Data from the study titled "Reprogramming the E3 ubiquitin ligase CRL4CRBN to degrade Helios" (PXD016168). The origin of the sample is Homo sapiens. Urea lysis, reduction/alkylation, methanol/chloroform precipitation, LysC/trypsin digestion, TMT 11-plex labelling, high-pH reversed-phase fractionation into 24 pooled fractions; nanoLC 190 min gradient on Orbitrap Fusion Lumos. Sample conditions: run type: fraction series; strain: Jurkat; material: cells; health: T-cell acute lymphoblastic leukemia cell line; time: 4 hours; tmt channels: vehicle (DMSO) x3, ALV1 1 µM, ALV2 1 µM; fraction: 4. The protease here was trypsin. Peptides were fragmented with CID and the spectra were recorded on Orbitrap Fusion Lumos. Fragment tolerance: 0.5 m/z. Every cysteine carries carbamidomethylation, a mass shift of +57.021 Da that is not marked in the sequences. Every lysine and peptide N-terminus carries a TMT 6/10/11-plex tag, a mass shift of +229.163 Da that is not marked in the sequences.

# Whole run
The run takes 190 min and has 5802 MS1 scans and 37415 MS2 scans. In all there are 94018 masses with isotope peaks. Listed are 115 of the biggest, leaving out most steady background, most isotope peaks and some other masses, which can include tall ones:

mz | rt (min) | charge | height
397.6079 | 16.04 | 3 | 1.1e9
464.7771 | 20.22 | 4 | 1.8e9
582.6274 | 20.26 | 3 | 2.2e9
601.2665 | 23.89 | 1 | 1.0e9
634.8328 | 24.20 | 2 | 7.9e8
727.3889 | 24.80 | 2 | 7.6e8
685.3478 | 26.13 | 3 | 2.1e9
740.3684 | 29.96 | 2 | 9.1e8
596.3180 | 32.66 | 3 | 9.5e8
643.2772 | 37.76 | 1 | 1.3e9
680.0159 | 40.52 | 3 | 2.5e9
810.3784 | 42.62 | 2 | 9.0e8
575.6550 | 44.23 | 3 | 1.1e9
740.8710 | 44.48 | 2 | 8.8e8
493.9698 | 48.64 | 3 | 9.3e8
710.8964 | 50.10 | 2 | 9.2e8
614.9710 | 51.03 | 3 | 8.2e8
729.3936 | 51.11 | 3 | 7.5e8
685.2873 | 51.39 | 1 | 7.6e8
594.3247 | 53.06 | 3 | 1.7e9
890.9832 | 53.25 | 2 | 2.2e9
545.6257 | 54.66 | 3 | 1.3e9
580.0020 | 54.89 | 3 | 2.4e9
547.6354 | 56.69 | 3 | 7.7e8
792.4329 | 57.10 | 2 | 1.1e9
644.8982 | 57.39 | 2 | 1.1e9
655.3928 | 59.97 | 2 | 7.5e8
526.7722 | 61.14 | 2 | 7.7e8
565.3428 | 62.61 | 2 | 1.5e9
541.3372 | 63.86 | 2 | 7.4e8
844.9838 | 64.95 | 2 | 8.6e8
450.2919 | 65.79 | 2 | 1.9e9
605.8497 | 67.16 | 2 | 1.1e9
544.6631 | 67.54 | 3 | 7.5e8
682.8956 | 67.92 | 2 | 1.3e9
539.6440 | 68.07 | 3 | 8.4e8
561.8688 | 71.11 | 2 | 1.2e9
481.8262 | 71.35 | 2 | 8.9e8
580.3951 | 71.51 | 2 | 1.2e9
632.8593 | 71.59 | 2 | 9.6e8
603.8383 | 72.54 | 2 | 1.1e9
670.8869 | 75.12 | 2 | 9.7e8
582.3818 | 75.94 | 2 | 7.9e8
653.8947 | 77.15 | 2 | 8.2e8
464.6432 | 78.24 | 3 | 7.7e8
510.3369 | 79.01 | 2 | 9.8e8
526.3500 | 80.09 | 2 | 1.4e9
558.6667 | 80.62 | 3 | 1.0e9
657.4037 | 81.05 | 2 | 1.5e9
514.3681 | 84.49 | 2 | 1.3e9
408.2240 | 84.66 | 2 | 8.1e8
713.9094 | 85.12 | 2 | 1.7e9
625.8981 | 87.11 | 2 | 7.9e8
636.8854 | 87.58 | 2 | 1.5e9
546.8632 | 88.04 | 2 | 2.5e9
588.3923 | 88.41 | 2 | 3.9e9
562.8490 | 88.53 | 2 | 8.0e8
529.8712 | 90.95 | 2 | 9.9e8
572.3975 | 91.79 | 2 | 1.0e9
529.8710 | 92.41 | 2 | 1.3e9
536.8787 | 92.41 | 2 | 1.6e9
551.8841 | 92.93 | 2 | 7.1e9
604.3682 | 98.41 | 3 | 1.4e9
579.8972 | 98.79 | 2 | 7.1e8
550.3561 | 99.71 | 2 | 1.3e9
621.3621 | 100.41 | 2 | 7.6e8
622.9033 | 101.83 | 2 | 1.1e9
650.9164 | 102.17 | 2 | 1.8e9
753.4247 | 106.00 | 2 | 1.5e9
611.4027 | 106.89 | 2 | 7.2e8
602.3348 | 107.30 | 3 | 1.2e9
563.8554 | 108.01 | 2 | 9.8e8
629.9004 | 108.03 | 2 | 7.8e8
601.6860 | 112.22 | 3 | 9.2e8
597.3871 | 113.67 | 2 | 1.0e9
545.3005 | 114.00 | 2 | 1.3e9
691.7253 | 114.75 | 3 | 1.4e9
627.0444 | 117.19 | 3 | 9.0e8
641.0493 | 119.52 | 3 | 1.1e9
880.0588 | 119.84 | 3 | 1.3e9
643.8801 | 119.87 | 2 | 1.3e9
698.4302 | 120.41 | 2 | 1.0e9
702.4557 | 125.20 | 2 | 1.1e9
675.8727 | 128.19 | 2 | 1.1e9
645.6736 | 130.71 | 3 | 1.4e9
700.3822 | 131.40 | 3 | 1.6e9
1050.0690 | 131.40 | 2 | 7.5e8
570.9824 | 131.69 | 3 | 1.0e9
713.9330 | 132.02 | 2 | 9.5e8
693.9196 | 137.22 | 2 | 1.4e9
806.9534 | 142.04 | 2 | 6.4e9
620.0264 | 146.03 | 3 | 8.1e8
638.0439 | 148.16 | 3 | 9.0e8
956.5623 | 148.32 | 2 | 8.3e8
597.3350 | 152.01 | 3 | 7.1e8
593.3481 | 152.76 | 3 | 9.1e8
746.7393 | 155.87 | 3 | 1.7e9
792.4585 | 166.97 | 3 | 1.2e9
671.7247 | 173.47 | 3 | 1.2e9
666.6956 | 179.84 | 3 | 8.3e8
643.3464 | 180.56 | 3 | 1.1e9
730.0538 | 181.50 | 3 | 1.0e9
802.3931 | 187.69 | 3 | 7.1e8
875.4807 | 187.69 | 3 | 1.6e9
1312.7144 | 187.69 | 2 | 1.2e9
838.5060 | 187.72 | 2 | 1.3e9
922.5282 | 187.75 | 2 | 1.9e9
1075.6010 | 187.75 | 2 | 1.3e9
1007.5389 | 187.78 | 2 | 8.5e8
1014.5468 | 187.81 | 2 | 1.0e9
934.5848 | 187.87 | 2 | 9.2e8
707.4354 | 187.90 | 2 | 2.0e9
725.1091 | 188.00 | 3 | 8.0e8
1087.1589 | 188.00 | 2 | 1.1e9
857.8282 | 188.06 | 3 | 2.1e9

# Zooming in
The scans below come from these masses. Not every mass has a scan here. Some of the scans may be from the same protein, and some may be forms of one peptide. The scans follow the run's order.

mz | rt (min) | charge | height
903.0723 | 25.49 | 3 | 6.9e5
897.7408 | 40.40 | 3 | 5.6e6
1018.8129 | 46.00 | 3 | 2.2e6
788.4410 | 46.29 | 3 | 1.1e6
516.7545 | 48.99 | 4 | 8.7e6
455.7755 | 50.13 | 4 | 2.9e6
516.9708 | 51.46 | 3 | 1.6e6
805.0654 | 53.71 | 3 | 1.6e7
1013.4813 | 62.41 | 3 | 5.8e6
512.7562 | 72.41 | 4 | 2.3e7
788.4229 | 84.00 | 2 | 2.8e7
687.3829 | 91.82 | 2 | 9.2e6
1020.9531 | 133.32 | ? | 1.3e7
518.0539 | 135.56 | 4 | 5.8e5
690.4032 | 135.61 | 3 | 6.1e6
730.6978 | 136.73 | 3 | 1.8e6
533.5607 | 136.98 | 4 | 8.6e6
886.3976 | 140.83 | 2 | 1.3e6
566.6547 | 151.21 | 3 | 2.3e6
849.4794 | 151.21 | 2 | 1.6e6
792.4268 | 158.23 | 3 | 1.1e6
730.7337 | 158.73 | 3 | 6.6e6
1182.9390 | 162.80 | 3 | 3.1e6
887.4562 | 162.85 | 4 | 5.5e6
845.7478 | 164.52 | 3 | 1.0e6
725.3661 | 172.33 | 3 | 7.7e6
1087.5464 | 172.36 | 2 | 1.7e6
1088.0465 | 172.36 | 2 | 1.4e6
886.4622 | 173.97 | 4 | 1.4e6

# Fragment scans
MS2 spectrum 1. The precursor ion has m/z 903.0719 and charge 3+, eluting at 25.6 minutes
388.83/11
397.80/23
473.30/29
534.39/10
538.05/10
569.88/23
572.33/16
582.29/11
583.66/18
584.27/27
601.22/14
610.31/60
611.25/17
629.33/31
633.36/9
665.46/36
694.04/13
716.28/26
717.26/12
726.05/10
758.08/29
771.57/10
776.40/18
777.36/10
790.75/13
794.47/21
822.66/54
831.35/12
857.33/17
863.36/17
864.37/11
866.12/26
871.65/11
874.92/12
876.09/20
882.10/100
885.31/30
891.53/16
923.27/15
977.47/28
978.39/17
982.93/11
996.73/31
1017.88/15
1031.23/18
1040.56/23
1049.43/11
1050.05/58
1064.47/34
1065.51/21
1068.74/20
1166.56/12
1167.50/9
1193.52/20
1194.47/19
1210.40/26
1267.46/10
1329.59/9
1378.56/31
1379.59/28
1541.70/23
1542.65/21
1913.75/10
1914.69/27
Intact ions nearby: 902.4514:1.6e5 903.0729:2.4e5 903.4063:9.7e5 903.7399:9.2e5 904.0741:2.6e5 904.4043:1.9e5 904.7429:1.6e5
Top hit: QDHPSS[-18.0106]M[+15.9949]GVYGQESGGFSGPGENR
Confidence in the match: 60%
Next best: QDHPS[-18.0106]SM[+15.9949]GVYGQESGGFSGPGENR [15%]; anything else [25%]
The peaks do not settle the modification site.
Fragment ions (top candidate): b5(2+) (397.80), b2 (473.30), b8(2+) (534.39), y5 (572.33), a3 (582.29), b9(2+) (584.27), b3 (610.31), b3 13C (611.25), y6 (629.33), b10(2+) (665.46), b11(2+) (694.04), y7 (716.28), y7 13C (717.26), b12(2+) (758.08), y15(2+) (771.57), b5-18 (776.40), b5 (794.47), b13(2+) (822.66), y8 or b6 (863.36), b14(2+) (866.12), b16(2+) or y18(2+) (923.27), y10 (977.47), y10 13C (978.39), b17(2+) (996.73), y21(2+) or b8-18 (1049.43), y11 (1064.47), y11 13C (1065.51), b19(2+) (1068.74), b9 (1166.56), b9 13C (1167.50), y12 (1193.52), b22(2+) (1210.40), b23(2+) (1267.46), b10 (1329.59), y14 (1378.56), y14 13C (1379.59), y15 (1541.70), y15 13C (1542.65), y19 (1913.75)

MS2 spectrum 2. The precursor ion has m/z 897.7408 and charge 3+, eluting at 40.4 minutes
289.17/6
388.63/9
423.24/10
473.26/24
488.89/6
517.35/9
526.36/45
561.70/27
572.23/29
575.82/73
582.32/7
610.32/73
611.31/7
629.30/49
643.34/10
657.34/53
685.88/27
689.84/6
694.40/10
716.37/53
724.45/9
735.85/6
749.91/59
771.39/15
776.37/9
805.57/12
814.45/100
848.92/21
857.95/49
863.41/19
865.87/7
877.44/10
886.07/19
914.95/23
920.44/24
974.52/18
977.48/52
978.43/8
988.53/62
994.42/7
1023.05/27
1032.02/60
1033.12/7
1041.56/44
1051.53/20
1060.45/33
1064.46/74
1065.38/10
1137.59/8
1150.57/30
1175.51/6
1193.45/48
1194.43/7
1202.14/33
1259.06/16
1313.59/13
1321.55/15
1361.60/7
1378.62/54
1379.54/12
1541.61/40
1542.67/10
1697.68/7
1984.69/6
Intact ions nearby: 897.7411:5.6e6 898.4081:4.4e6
Top hit: QDHPS[-18.0106]SMGVYGQESGGFSGPGENR
Confidence in the match: 55%
Next best: QDHPSS[-18.0106]MGVYGQESGGFSGPGENR [25%]; anything else [20%]
The peaks do not settle the modification site.
Fragment ions (top candidate): y2 (289.17), b5(2+) (388.63), b6-18(2+) or y8-18(2+) (423.24), b2 (473.26), b8-18(2+) (517.35), b8(2+) (526.36), y5 (572.23), b9(2+) (575.82), a3 (582.32), b3 (610.32), y6 (629.30), b10(2+) (657.34), b11(2+) (685.88), y14(2+) (689.84), y7 (716.37), b12(2+) (749.91), y15(2+) (771.39), b5 (776.37), b13-18(2+) (805.57), b13(2+) (814.45), b14-18(2+) (848.92), b14(2+) (857.95), y8 or b6 (863.41), b15-18(2+) (877.44), y18(2+) or b16(2+) (914.95), y9 (920.44), y10 (977.48), y10 13C (978.43), b17(2+) (988.53), b7 (994.42), b18-18(2+) (1023.05), b18(2+) (1032.02), y21(2+) (1041.56), b8 (1051.53), b19(2+) (1060.45), y11 (1064.46), y11 13C (1065.38), b21(2+) (1137.59), b9 (1150.57), y12-18 (1175.51), y12 (1193.45), y12 13C (1194.43), b22(2+) (1202.14), b23(2+) (1259.06), b10 (1313.59), y13 (1321.55), y14-17 (1361.60), y14 (1378.62), y14 13C (1379.54), y15 (1541.61), y15 13C (1542.67), y17 (1697.68), y20 (1984.69)

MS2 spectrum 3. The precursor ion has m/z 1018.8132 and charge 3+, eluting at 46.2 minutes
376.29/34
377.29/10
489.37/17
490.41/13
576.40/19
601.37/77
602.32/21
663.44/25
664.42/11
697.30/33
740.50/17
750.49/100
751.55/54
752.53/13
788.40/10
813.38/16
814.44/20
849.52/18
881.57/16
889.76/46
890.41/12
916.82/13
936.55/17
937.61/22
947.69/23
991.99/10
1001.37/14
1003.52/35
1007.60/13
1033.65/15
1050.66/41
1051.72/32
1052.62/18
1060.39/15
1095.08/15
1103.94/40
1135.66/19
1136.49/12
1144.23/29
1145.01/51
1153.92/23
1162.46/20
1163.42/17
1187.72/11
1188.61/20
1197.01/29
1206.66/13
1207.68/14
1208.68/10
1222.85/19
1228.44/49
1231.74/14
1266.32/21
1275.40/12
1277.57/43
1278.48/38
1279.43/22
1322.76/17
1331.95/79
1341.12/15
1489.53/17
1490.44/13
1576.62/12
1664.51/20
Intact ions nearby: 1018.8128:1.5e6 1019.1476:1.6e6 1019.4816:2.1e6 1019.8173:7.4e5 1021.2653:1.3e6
Top hit: DQQPDSDM[+15.9949]DPNSSGEGVNSVSSSIK
Confidence in the match: 99%
Fragment ions: y1 (376.29), y1 13C (377.29), y2 (489.37), y3 (576.40), b3 (601.37), b3 13C (602.32), y4 (663.44), y4 13C (664.42), y12(2+) (697.30), y13(2+) (740.50), y5 (750.49), y5 13C (751.55), b12(2+) (788.40), b5 (813.38), y6 (849.52), y16(2+) (889.76), y7 (936.55), y8-17 (1033.65), y8 (1050.66), y8 13C (1051.72), b19(2+) (1103.94), b20-18(2+) (1144.23), b8 (1162.46), b8 13C (1163.42), b21-18(2+) (1187.72), y10 (1206.66), b9 (1277.57), b9 13C (1278.48)

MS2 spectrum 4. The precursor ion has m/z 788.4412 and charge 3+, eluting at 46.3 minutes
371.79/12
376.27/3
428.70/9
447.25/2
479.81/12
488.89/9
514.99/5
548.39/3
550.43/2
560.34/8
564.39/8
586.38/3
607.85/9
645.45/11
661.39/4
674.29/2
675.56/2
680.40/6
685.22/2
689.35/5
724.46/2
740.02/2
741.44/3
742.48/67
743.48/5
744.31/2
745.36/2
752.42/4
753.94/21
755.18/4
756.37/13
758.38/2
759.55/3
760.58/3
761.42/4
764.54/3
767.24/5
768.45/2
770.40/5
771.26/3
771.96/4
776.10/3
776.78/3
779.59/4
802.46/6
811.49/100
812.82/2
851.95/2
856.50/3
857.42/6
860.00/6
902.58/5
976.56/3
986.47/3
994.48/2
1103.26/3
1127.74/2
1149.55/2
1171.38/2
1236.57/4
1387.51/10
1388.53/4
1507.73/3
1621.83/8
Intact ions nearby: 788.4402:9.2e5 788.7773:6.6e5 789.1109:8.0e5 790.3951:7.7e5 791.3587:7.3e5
Top hit: PKGDATVSYEDPPTAK
Confidence in the match: 99%
Fragment ions: y1 (376.27), b4(2+) (428.70), y2 (447.25), b6(2+) (514.99), y3 (548.39), b7(2+) (564.39), b8(2+) (607.85), y4 (645.45), b9(2+) (689.35), b3 (741.44), y5 (742.48), y5 13C (743.48), b10(2+) (753.94), b11(2+) (811.49), b4 (856.50), y6 (857.42), b12(2+) (860.00), y7 (986.47), b7 (1127.74), y8 (1149.55), y9 (1236.57), y12 (1507.73), b11 (1621.83)

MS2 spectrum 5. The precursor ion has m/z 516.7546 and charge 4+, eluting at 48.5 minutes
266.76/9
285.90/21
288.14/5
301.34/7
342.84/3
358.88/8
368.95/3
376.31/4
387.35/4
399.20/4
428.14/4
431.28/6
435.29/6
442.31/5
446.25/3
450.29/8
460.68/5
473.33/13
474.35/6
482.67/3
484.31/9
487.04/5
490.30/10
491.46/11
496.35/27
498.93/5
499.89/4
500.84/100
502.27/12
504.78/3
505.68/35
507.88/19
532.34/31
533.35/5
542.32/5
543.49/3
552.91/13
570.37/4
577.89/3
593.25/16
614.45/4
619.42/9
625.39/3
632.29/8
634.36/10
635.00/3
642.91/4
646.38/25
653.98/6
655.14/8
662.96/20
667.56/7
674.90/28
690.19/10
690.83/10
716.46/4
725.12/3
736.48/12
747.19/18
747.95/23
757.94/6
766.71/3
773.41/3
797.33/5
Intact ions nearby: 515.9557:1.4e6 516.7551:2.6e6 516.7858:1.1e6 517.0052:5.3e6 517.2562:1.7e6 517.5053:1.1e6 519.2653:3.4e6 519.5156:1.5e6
Top hit: ESM[+15.9949]FGYHGHGPSPFLR
Confidence in the match: 99%
Fragment ions: y4(2+) (266.76), y2 (288.14), y3 (435.29), b2 (446.25), y9(2+) (484.31), y13(3+) (491.46), y4 (532.34), y4 13C (533.35), y10(2+) (552.91), b3 (593.25), y5 (619.42), y11(2+) (634.36), b9(2+) (646.38), y12(2+) (662.96), b10(2+) (674.90), y6 (716.46), y13(2+) (736.48), y7 (773.41), b5 (797.33)

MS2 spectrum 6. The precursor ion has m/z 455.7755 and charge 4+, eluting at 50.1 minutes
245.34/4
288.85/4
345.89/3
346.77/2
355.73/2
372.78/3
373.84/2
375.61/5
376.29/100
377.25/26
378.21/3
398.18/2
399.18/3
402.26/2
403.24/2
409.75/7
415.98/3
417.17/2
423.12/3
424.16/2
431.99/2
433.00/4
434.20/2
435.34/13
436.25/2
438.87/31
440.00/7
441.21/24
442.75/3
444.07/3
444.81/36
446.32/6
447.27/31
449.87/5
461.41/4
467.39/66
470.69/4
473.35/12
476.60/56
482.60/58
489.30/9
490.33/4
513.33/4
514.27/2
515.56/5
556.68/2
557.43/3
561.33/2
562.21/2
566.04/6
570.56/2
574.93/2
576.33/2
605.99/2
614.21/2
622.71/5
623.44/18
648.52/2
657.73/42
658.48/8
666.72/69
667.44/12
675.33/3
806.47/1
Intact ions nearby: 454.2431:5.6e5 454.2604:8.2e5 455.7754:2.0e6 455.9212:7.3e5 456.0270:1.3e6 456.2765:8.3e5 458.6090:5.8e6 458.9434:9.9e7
Top hit: HDAHLLITNSIK
Confidence in the match: 95%
Fragment ions: y1 (376.29), y1 13C (377.25), y10-18(3+) (441.21), b10(3+) (444.81), y10(3+) (447.27), b11(3+) (482.60), y2 (489.30), y2 13C (490.33), b7(2+) (515.56), b10(2+) (666.72)

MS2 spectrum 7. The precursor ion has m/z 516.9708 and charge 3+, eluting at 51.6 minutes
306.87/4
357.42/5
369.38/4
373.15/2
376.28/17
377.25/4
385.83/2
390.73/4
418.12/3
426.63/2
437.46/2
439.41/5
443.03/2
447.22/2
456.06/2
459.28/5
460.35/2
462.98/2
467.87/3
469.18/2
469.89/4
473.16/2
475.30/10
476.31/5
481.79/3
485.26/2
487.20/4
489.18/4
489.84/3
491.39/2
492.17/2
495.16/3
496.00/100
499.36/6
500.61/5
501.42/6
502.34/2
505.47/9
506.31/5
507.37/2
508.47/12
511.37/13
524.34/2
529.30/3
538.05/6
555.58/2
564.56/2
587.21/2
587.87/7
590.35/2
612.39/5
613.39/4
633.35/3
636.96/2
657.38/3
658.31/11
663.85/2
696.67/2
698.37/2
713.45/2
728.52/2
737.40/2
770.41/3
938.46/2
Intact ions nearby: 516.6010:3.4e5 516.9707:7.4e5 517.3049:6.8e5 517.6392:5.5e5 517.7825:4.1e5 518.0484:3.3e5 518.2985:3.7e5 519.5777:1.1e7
Top hit: AAFAM[+15.9949]VTHVK
Confidence in the match: 98%
Fragment ions: y1 (376.28), y1 13C (377.25), y2 (475.30), prec-18(3+) (511.37), y3 (612.39), y4 (713.45), b5 (737.40)

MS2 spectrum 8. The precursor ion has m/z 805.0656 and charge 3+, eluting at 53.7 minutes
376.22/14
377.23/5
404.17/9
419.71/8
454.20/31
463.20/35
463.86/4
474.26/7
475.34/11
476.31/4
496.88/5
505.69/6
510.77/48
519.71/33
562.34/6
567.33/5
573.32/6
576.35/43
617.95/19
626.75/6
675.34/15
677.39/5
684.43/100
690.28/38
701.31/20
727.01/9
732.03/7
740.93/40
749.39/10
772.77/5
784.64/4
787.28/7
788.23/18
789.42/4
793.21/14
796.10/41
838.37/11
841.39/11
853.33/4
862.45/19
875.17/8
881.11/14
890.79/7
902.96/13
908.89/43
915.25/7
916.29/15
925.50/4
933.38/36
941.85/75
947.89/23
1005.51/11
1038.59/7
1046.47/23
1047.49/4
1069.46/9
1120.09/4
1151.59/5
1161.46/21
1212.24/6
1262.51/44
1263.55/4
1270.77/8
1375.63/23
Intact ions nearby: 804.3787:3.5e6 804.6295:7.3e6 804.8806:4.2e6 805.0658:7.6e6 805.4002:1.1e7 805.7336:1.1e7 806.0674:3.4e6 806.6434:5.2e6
Top hit: EDVQHSIITDLQN[+0.9840]GNDQTR
Confidence in the match: 98%
Fragment ions: y3 (404.17), b5(2+) (419.71), b6(2+) (463.20), b2 (474.26), b7(2+) (519.71), b3 (573.32), b8(2+) (576.35), b9-18(2+) (617.95), b9(2+) (626.75), b10-18(2+) (675.34), b10(2+) (684.43), y6 (690.28), b4 (701.31), b11-18(2+) (732.03), b11(2+) (740.93), y7-18 (787.28), y14(2+) or y7-17 (788.23), b12-18(2+) (796.10), b5 (838.37), b13(2+) (862.45), y8-17 (916.29), b6 (925.50), y8 (933.38), b15(2+) (947.89), b16(2+) (1005.51), b7 (1038.59), y9 (1046.47), y9 13C (1047.49), b17(2+) (1069.46), b18(2+) (1120.09), b8 (1151.59), y10 (1161.46), y11 (1262.51), y11 13C (1263.55), y12 (1375.63)

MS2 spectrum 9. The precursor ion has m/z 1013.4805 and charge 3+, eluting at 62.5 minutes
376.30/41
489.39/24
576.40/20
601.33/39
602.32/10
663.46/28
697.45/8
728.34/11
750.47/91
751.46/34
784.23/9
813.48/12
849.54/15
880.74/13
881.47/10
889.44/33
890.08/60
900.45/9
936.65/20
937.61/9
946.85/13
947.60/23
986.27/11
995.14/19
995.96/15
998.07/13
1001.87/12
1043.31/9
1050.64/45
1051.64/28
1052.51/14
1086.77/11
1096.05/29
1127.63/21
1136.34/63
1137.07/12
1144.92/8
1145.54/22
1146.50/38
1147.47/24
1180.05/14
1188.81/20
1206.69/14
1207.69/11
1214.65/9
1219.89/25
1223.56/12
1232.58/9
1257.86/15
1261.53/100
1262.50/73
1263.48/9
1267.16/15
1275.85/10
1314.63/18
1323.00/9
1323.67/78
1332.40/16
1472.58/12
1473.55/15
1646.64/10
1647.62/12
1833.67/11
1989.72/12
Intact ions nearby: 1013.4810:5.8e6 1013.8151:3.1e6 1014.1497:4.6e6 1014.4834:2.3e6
Against scan 3, the neutral mass is about 16.00 Da lighter. Recurring here: that scan's y3, y4, y5, y6, y7, y8, y10 and y16(2+). Shifted by that mass: scan 3's b8 to 1146.50, b9 to 1261.53.
Top hit: DQQPDSDMDPNSSGEGVNSVSSSIK
Confidence in the match: 99%
Fragment ions: y1 (376.30), y2 (489.39), y3 (576.40), b3 (601.33), b3 13C (602.32), y4 (663.46), y5 (750.47), y5 13C (751.46), y14(2+) (784.23), b5 (813.48), y6 (849.54), y16(2+) (889.44), b6 (900.45), y7 (936.65), y7 13C (937.61), y17(2+) (946.85), b17(2+) (995.14), y8 (1050.64), y8 13C (1051.64), b20-18(2+) (1136.34), b20(2+) (1144.92), b8 (1146.50), b8 13C (1147.47), b21(2+) (1188.81), y10 (1206.69), y10 13C (1207.69), y22(2+) (1219.89), b9 (1261.53), b9 13C (1262.50), b23(2+) (1275.85), b24(2+) (1332.40), b11 (1472.58), b13 (1646.64), b13 13C (1647.62)

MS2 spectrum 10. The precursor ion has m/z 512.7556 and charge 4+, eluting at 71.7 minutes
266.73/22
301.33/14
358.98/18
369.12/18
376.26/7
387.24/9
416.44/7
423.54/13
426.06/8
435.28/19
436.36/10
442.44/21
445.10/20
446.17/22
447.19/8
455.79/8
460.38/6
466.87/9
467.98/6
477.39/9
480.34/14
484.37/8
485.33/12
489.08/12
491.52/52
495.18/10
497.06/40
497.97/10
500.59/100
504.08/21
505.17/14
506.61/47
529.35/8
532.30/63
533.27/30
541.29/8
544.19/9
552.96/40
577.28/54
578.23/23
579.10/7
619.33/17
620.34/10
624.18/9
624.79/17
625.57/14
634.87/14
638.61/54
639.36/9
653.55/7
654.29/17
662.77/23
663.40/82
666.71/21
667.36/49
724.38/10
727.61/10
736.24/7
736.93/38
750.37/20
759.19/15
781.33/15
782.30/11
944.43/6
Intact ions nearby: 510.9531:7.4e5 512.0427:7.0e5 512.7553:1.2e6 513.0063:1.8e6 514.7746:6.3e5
Relative to scan 5, the neutral mass is about 16.00 Da lighter. Shared peaks include scan 5's y4, y4(2+), y5, y9(2+), y10(2+), y12(2+), y13(2+) and y13(3+). Moved by the same mass, divided by the ion's charge: scan 5's b3 to 577.28, b5 to 781.33, b9(2+) to 638.61, b10(2+) to 666.71.
Top hit: ESMFGYHGHGPSPFLR
Confidence in the match: 99%
Fragment ions: y4(2+) (266.73), y7(2+) (387.24), y3 (435.28), b2 (446.17), b2 13C (447.19), y8(2+) (455.79), y9(2+) (484.37), y13(3+) (491.52), b12(3+) (506.61), y4 (532.30), b7(2+) (541.29), y10(2+) (552.96), b3 (577.28), b3 13C (578.23), y5 (619.33), b9(2+) (638.61), y12(2+) (662.77), b10(2+) (666.71), b4 (724.38), y13(2+) (736.24), b5 (781.33), b6 (944.43)

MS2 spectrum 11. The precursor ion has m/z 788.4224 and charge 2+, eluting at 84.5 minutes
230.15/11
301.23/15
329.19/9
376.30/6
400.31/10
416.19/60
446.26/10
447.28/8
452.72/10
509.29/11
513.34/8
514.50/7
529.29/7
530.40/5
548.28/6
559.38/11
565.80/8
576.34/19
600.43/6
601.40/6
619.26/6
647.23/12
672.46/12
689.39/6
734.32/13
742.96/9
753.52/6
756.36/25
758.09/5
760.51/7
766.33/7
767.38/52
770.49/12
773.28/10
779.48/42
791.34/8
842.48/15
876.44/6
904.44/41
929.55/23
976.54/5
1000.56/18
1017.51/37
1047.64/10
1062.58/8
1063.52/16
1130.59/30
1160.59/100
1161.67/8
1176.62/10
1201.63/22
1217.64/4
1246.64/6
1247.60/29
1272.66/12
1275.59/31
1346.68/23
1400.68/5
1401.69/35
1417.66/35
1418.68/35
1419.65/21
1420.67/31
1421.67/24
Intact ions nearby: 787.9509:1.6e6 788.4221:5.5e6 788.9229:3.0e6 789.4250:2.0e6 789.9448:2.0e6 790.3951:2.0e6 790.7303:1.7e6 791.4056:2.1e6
Top hit: ADCASGILLAAER
Confidence in the match: 99%
Fragment ions: b1 (301.23), b2 (416.19), y4 (446.26), a3 (548.28), y5 (559.38), b3 (576.34), a4 (619.26), b4 (647.23), y6 (672.46), b5 (734.32), b6-18 (773.28), prec-18(2+) (779.48), b6 (791.34), y8 (842.48), a7 (876.44), b7 (904.44), y9 (929.55), y10 (1000.56), b8 (1017.51), b9 (1130.59), y11 (1160.59), y11 13C (1161.67), b10 (1201.63), b11 (1272.66), y12 (1275.59), b12 (1401.69)

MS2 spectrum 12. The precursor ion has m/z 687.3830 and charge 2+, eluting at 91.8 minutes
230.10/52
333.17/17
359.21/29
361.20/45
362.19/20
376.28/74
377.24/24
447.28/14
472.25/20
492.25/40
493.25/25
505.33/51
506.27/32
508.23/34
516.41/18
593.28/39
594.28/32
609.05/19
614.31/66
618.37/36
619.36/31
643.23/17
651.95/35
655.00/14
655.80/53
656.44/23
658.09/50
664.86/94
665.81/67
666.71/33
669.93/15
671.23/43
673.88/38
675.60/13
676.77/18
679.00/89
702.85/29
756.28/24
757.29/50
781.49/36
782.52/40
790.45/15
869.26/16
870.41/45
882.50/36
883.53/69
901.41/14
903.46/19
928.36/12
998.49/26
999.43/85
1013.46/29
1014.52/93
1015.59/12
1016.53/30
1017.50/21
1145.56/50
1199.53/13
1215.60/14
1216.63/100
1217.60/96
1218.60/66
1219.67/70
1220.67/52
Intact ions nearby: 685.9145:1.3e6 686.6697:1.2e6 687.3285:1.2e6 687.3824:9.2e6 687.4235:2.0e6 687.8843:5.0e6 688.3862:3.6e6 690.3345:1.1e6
Top hit: MMTYIEK
Confidence in the match: 99%
Fragment ions: a1 (333.17), y1-17 (359.21), b1 (361.20), y1 (376.28), y1 13C (377.24), b2 (492.25), y2 (505.33), b3 (593.28), y3 (618.37), b4 (756.28), y4 (781.49), y5 (882.50), b6 (998.49), y6 (1013.46)

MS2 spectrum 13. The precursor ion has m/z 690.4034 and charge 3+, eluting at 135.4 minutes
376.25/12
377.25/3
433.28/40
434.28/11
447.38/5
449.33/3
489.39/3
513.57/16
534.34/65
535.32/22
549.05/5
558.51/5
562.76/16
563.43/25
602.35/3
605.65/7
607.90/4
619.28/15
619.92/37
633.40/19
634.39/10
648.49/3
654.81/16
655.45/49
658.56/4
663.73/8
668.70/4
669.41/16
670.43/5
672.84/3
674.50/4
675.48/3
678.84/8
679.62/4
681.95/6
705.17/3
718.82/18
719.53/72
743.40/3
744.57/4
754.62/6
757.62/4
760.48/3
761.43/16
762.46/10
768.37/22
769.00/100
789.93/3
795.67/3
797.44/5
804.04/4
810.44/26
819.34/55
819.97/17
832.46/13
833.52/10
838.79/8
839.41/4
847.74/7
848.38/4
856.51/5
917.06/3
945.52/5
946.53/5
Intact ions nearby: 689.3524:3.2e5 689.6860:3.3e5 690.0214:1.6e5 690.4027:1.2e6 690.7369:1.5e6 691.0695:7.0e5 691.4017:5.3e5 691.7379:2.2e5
Top hit: QAMHSLQVLAQVTGK
Confidence in the match: 99%
Fragment ions: y1 (376.25), y1 13C (377.25), y2 (433.28), y2 13C (434.28), b7(2+) (513.57), y3 (534.34), y3 13C (535.32), b8(2+) (562.76), b9(2+) (619.28), y4 (633.40), y4 13C (634.39), b10(2+) (654.81), b11(2+) (718.82), y5-18 (743.40), y5 (761.43), y5 13C (762.46), b12(2+) (768.37), b13-17(2+) or b13-18(2+) (810.44), b13(2+) (819.34), y6 (832.46), y14(2+) (856.51), y7 (945.52)

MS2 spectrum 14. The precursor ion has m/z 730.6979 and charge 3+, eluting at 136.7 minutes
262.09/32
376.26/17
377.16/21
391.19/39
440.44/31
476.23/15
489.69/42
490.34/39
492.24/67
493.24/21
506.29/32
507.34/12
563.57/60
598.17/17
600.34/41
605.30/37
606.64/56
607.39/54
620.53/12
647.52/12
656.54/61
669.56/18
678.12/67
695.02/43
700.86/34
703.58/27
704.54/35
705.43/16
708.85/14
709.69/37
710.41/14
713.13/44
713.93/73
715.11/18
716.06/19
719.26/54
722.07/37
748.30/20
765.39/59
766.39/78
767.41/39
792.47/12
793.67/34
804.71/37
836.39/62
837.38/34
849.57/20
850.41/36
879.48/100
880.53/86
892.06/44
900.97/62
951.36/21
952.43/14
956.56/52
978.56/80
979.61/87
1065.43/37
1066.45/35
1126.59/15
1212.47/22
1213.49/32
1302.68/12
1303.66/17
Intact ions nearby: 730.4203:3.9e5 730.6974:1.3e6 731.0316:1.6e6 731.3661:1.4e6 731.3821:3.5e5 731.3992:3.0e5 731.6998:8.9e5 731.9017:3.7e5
Top hit: IYPYLVM[+15.9949]NDACLTESR
Confidence in the match: 99%
Fragment ions: y2 (262.09), y3 (391.19), y8(2+) (476.23), y4 (492.24), y4 13C (493.24), b2 (506.29), b2 13C (507.34), y5 (605.30), y10(2+) (606.64), b8(2+) (620.53), y11-18(2+) (647.52), y11(2+) (656.54), b9(2+) (678.12), y12(2+) or b10(2+) (713.13), y6-17 (748.30), y6 (765.39), b4 (766.39), b4 13C (767.41), b11(2+) (793.67), y7 (836.39), y7 13C (837.38), b12(2+) (850.41), b5 (879.48), y8 (951.36), y8 13C (952.43), b6 (978.56), y9 (1065.43), y10 (1212.47)

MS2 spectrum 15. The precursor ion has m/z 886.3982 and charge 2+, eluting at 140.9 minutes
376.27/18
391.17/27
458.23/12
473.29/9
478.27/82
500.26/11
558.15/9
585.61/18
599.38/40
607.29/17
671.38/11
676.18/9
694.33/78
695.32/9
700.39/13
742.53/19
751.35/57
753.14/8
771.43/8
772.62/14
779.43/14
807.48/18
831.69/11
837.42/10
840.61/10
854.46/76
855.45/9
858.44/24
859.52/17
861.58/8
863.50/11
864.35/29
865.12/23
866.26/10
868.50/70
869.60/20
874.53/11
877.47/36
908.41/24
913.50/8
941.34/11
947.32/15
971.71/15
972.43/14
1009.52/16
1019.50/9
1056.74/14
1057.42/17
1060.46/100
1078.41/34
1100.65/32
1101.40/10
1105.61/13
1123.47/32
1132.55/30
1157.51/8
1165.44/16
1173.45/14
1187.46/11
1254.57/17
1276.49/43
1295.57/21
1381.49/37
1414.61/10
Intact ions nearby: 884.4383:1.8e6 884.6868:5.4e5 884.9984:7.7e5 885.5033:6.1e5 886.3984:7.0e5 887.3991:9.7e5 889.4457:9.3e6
Top hit: none found

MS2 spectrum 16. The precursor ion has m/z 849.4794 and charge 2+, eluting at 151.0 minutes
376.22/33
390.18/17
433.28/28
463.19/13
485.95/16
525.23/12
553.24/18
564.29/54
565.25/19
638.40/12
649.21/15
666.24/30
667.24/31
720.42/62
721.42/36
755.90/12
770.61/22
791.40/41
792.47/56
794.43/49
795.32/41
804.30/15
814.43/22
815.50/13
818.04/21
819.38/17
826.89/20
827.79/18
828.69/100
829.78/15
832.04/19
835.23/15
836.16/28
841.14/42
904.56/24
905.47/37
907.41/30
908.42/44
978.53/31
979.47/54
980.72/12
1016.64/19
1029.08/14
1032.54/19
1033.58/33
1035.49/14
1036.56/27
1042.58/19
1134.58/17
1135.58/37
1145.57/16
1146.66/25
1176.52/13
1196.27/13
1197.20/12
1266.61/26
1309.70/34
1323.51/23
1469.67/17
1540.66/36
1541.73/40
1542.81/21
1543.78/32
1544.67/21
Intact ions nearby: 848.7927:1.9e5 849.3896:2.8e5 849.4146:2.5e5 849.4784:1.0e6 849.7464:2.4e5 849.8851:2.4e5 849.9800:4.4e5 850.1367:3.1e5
Top hit: CYLQLAGVMGK
Confidence in the match: 99%
Fragment ions: y1 (376.22), b1 (390.18), y2 (433.28), a2 (525.23), b2 (553.24), y3 (564.29), y3 13C (565.25), a3 (638.40), b3 (666.24), y5 (720.42), y5 13C (721.42), y6 (791.40), b4 (794.43), y7 (904.56), b5 (907.41), b6 (978.53), y8 (1032.54), b7 (1035.49), b8 (1134.58), y9 (1145.57)

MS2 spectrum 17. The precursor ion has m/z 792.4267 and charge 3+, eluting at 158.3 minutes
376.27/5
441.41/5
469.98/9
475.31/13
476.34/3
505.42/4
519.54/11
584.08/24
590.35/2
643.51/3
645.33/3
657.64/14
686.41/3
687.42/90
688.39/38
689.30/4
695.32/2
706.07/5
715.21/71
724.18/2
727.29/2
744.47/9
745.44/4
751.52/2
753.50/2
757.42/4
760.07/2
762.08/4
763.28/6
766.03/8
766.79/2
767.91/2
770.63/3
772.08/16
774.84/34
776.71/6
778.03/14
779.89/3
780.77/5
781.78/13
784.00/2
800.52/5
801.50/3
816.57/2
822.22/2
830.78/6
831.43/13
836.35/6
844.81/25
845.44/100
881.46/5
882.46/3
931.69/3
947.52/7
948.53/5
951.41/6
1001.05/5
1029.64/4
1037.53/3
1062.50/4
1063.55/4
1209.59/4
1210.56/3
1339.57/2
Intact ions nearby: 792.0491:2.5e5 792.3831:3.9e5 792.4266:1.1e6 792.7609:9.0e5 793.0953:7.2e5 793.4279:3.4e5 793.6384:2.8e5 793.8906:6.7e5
Top hit: ANETVHGVEFDFIPDVK
Confidence in the match: 99%
Fragment ions: y1 (376.27), b7(2+) (469.98), y2 (475.31), y2 13C (476.34), b8(2+) (519.54), b9(2+) (584.08), y3 (590.35), b4 (645.33), b10(2+) (657.64), y4 (687.42), y4 13C (688.39), b11(2+) (715.21), b5 (744.47), b5 13C (745.44), y5 (800.52), y5 13C (801.50), y12(2+) (816.57), b13(2+) (844.81), b6 (881.46), b6 13C (882.46), y6 (947.52), y6 13C (948.53), b8 (1037.53), y7 (1062.50), y8 (1209.59), y8 13C (1210.56)

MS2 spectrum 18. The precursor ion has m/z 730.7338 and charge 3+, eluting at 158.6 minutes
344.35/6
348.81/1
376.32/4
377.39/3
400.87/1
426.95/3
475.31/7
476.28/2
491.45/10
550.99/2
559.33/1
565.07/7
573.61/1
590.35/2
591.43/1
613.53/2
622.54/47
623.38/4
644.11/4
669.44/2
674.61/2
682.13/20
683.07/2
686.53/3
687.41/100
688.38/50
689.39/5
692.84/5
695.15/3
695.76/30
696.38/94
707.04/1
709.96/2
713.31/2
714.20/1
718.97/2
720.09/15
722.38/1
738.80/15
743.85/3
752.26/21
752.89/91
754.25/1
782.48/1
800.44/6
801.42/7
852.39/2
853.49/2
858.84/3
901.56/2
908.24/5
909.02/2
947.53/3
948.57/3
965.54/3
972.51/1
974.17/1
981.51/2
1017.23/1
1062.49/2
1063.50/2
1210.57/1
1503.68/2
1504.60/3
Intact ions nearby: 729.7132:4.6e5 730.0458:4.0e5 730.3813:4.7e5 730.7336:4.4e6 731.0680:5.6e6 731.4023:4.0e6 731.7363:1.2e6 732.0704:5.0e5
Compared with scan 17, the neutral mass is about 185.08 Da lighter. Shared peaks include scan 17's y1, y2, y3, y4, y5 and y6. Shifted by that mass, divided by the ion's charge: scan 17's b5 to 559.33 (b3 here), b6 to 696.38 (b4 here), b8 to 852.39 (b6 here), b8(2+) to 426.95 (b6(2+) here), b9(2+) to 491.45 (b7(2+) here).
Top hit: ETVHGVEFDFIPDVK
Confidence in the match: 99%
Fragment ions: y4(2+) (344.35), y1 (376.32), b6(2+) (426.95), y2 (475.31), y2 13C (476.28), b7(2+) (491.45), b3 (559.33), b8(2+) (565.07), y3 (590.35), b9(2+) (622.54), y4 (687.41), y4 13C (688.38), b10(2+) (695.76), b4 (696.38), y11-18(2+) (738.80), b11(2+) (752.89), y5 (800.44), b6 (852.39), b6 13C (853.49), y6 (947.53), b7 (981.51)

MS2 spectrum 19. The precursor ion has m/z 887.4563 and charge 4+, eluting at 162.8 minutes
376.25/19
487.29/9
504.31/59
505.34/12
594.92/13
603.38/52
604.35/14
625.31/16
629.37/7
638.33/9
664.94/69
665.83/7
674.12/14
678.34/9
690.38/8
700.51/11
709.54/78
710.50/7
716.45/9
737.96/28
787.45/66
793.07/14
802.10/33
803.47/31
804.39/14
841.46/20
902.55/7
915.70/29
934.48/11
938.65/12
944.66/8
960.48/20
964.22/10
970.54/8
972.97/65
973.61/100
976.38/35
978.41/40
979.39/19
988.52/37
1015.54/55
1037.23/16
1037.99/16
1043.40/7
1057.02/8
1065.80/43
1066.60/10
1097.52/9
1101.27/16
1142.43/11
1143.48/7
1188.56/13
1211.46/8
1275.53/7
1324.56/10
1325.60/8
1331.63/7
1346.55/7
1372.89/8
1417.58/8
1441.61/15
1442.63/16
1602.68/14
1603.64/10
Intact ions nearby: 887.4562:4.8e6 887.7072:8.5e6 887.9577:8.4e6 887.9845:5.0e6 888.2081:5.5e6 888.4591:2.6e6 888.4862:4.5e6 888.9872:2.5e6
Top hit: TQEDTSSPLSAAGQPENMDSQQLVSLVQK
Confidence in the match: 99%
Fragment ions: y1 (376.25), y2-17 (487.29), y2 (504.31), y2 13C (505.34), b9(2+) (594.92), y3 (603.38), y3 13C (604.35), b10(2+) (638.33), b12(2+) (709.54), y4 (716.45), b14-18(2+) (793.07), b14(2+) (802.10), y5 (803.47), b15-18(2+) (841.46), y6 (902.55), b7-18 (960.48), y15-18(2+) (964.22), y15(2+) (972.97), b7 (978.41), b7 13C (979.39), y7 (1015.54), y16(2+) (1037.23), y17-17(2+) or y17-18(2+) (1057.02), y17(2+) (1065.80), y18(2+) (1101.27), b9 (1188.56), b10 (1275.53), b11 (1346.55), b24(2+) (1372.89), b12 (1417.58), b14 (1602.68), b14 13C (1603.64)

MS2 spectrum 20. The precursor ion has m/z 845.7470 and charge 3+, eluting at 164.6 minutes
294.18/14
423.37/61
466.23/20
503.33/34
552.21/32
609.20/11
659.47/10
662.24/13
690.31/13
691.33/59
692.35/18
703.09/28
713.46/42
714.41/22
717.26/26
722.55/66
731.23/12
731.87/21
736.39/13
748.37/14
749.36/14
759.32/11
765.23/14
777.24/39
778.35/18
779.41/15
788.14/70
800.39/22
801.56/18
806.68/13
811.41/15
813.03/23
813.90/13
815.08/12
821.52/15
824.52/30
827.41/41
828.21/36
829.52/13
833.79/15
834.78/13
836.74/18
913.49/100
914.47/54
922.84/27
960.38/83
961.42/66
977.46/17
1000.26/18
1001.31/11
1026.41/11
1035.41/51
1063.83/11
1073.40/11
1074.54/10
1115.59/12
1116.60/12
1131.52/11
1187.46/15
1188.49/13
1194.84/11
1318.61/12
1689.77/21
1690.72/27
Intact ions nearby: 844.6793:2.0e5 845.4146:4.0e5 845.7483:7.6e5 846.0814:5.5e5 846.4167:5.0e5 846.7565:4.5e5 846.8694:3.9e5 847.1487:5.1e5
Top hit: not identified

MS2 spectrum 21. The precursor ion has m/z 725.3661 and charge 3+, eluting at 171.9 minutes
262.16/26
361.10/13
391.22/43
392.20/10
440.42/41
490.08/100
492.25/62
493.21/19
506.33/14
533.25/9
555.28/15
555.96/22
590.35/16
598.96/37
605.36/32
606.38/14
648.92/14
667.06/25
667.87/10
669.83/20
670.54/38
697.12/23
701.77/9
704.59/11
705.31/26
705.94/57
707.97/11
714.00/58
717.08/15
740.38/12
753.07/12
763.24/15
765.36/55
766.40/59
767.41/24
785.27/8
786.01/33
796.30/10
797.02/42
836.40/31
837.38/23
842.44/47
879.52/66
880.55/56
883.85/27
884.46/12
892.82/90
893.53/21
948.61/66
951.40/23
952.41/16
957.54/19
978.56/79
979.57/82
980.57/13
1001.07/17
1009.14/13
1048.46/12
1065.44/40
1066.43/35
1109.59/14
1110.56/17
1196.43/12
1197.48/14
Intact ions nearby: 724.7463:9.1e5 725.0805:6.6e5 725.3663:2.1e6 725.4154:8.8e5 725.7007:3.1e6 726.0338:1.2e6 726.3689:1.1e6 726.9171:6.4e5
Against scan 14, the neutral mass is about 16.00 Da lighter. Shared peaks include that scan's y2, y3, y4, y5, y6, y7, y8 and y9. Moved by the same mass, divided by the ion's charge: that scan's b9(2+) to 669.83, b11(2+) to 785.27, y10 to 1196.43, y10(2+) to 598.96.
Top hit: IYPYLVMNDACLTESR
Confidence in the match: 99%
Fragment ions: y2 (262.16), y3 (391.22), y3 13C (392.20), y4 (492.25), y4 13C (493.21), b2 (506.33), y9(2+) (533.25), y10(2+) (598.96), y5 (605.36), y5 13C (606.38), b9(2+) (669.83), b10(2+) or y12(2+) (705.31), y6 (765.36), b4 (766.40), b4 13C (767.41), b11(2+) (785.27), y7 (836.40), b5 (879.52), b13(2+) (892.82), y8 (951.40), y8 13C (952.41), b6 (978.56), y9-17 (1048.46), y9 (1065.44), b7 (1109.59), y10 (1196.43)

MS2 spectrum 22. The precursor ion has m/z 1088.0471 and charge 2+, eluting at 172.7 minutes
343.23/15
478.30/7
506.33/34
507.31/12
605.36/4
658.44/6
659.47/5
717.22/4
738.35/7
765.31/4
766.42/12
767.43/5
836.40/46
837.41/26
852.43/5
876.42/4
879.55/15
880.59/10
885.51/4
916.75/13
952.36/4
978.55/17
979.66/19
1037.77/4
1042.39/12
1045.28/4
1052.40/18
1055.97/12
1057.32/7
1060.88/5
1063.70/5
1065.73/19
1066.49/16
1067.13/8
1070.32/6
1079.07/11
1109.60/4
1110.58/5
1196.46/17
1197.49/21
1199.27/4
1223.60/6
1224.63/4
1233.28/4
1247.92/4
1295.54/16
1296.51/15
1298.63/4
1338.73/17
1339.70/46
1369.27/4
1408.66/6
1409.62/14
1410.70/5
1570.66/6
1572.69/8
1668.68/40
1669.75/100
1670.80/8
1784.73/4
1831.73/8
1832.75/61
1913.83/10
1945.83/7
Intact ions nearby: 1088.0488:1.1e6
Against scan 21, this peptide measures about 1.00 Da heavier. Recurring here: scan 21's b2, b4, b5, b6, b7, y5, y6 and y7.
Top hit: IYPYLVMN[+0.9840]DACLTESR
Confidence in the match: 70%
Next best: IYPYLVMNDACLTESR as its M+1 isotope [15%]
The 1 Da shift has two readings: isotope or deamidation.
Fragment ions (top candidate): b1 (343.23), a2 (478.30), b2 (506.33), b2 13C (507.31), y5 (605.36), a4 (738.35), y6 (765.31), b4 (766.42), b4 13C (767.43), y7 (836.40), y7 13C (837.41), b5 (879.55), b5 13C (880.59), y15(2+) (916.75), b6 (978.55), y9 (1066.49), prec-18(2+) (1079.07), b7 (1109.60), y10 (1197.49), b8 (1224.63), y11 (1296.51), b9 (1339.70), y12 (1409.62), b10 (1410.70), b11 (1570.66), y13 (1572.69), y14 (1669.75), y14 13C (1670.80), b13 (1784.73), y15 (1832.75), b14 (1913.83)

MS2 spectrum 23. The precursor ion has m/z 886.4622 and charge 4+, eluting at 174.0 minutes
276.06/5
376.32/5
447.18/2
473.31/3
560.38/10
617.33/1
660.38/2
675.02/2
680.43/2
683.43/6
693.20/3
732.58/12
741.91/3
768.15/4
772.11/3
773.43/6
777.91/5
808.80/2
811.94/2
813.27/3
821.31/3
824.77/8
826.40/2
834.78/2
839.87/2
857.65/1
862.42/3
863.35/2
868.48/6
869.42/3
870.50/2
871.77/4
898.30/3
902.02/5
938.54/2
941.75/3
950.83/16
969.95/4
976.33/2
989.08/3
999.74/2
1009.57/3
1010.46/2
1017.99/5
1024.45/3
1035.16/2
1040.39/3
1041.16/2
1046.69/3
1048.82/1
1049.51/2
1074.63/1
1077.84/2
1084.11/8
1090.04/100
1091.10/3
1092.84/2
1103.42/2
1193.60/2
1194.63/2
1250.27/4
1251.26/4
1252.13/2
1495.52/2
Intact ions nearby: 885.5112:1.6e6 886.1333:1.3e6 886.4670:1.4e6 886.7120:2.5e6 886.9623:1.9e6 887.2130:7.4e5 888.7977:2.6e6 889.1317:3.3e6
Top hit: unassigned

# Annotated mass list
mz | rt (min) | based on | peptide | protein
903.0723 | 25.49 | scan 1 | QDHPSS[-18.0106]M[+15.9949]GVYGQESGGFSGPGENR (uncertain) | EWSR1, if the peptide is right
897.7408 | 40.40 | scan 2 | QDHPS[-18.0106]SMGVYGQESGGFSGPGENR (site uncertain) | EWSR1
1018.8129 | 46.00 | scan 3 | DQQPDSDM[+15.9949]DPNSSGEGVNSVSSSIK | TRRAP
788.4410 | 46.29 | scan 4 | PKGDATVSYEDPPTAK | EWSR1
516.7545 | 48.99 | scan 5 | ESM[+15.9949]FGYHGHGPSPFLR | POLD1
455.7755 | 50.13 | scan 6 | HDAHLLITNSIK | AP1G2
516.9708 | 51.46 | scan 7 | AAFAM[+15.9949]VTHVK | TRRAP
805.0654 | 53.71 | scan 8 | EDVQHSIITDLQN[+0.9840]GNDQTR | POLD1
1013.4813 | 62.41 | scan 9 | DQQPDSDMDPNSSGEGVNSVSSSIK | TRRAP
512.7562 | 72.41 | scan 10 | ESMFGYHGHGPSPFLR | POLD1
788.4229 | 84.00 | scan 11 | ADCASGILLAAER | AP1G2
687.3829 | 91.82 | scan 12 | MMTYIEK | TRRAP
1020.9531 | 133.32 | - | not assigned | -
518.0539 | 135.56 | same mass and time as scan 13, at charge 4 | QAMHSLQVLAQVTGK | TRRAP
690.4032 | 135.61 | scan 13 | QAMHSLQVLAQVTGK | TRRAP
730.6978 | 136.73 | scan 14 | IYPYLVM[+15.9949]NDACLTESR | TRRAP
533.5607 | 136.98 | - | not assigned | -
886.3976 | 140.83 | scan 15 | not assigned | -
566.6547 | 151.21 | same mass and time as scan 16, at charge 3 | CYLQLAGVMGK | TRRAP
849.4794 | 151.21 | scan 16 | CYLQLAGVMGK | TRRAP
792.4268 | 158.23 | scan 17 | ANETVHGVEFDFIPDVK | PSAT1
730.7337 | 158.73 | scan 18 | ETVHGVEFDFIPDVK | PSAT1
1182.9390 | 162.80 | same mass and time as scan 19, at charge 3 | TQEDTSSPLSAAGQPENMDSQQLVSLVQK | TRRAP
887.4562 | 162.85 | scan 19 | TQEDTSSPLSAAGQPENMDSQQLVSLVQK | TRRAP
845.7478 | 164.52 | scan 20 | not assigned | -
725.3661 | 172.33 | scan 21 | IYPYLVMNDACLTESR | TRRAP
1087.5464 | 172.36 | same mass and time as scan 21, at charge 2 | IYPYLVMNDACLTESR | TRRAP
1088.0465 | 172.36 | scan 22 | IYPYLVMN[+0.9840]DACLTESR (uncertain) | TRRAP
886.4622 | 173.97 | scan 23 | not assigned | -

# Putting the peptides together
- Scans 2 and 4: 2 peptides of RNA-binding protein EWS (EWSR1, Q01844). These scans cover residues 269-292 and 409-424 of its 656 residues. Scan 1 may belong here too.
- Scans 3, 7, 9, 12, 13, 14, 16, 19, 21 and 22: 7 peptides of Transformation/transcription domain-associated protein (TRRAP, Q9Y4A5). These scans cover residues 1259-1273, 2023-2047, 2399-2405, 2534-2543, 3085-3095, 3525-3540 and 3785-3813 of its 3859 residues.
- Scans 5, 8 and 10: 2 peptides of DNA polymerase delta catalytic subunit (POLD1, P28340). These scans cover residues 196-211 and 487-505 of its 1107 residues.
- Scans 6 and 11: 2 peptides of AP-1 complex subunit gamma-like 2 (AP1G2, O75843). These scans cover residues 98-109 and 399-411 of its 785 residues.
- Scans 17 and 18: 2 peptides of Phosphoserine aminotransferase (PSAT1, Q9Y617). These scans cover residues 153-169 of its 370 residues.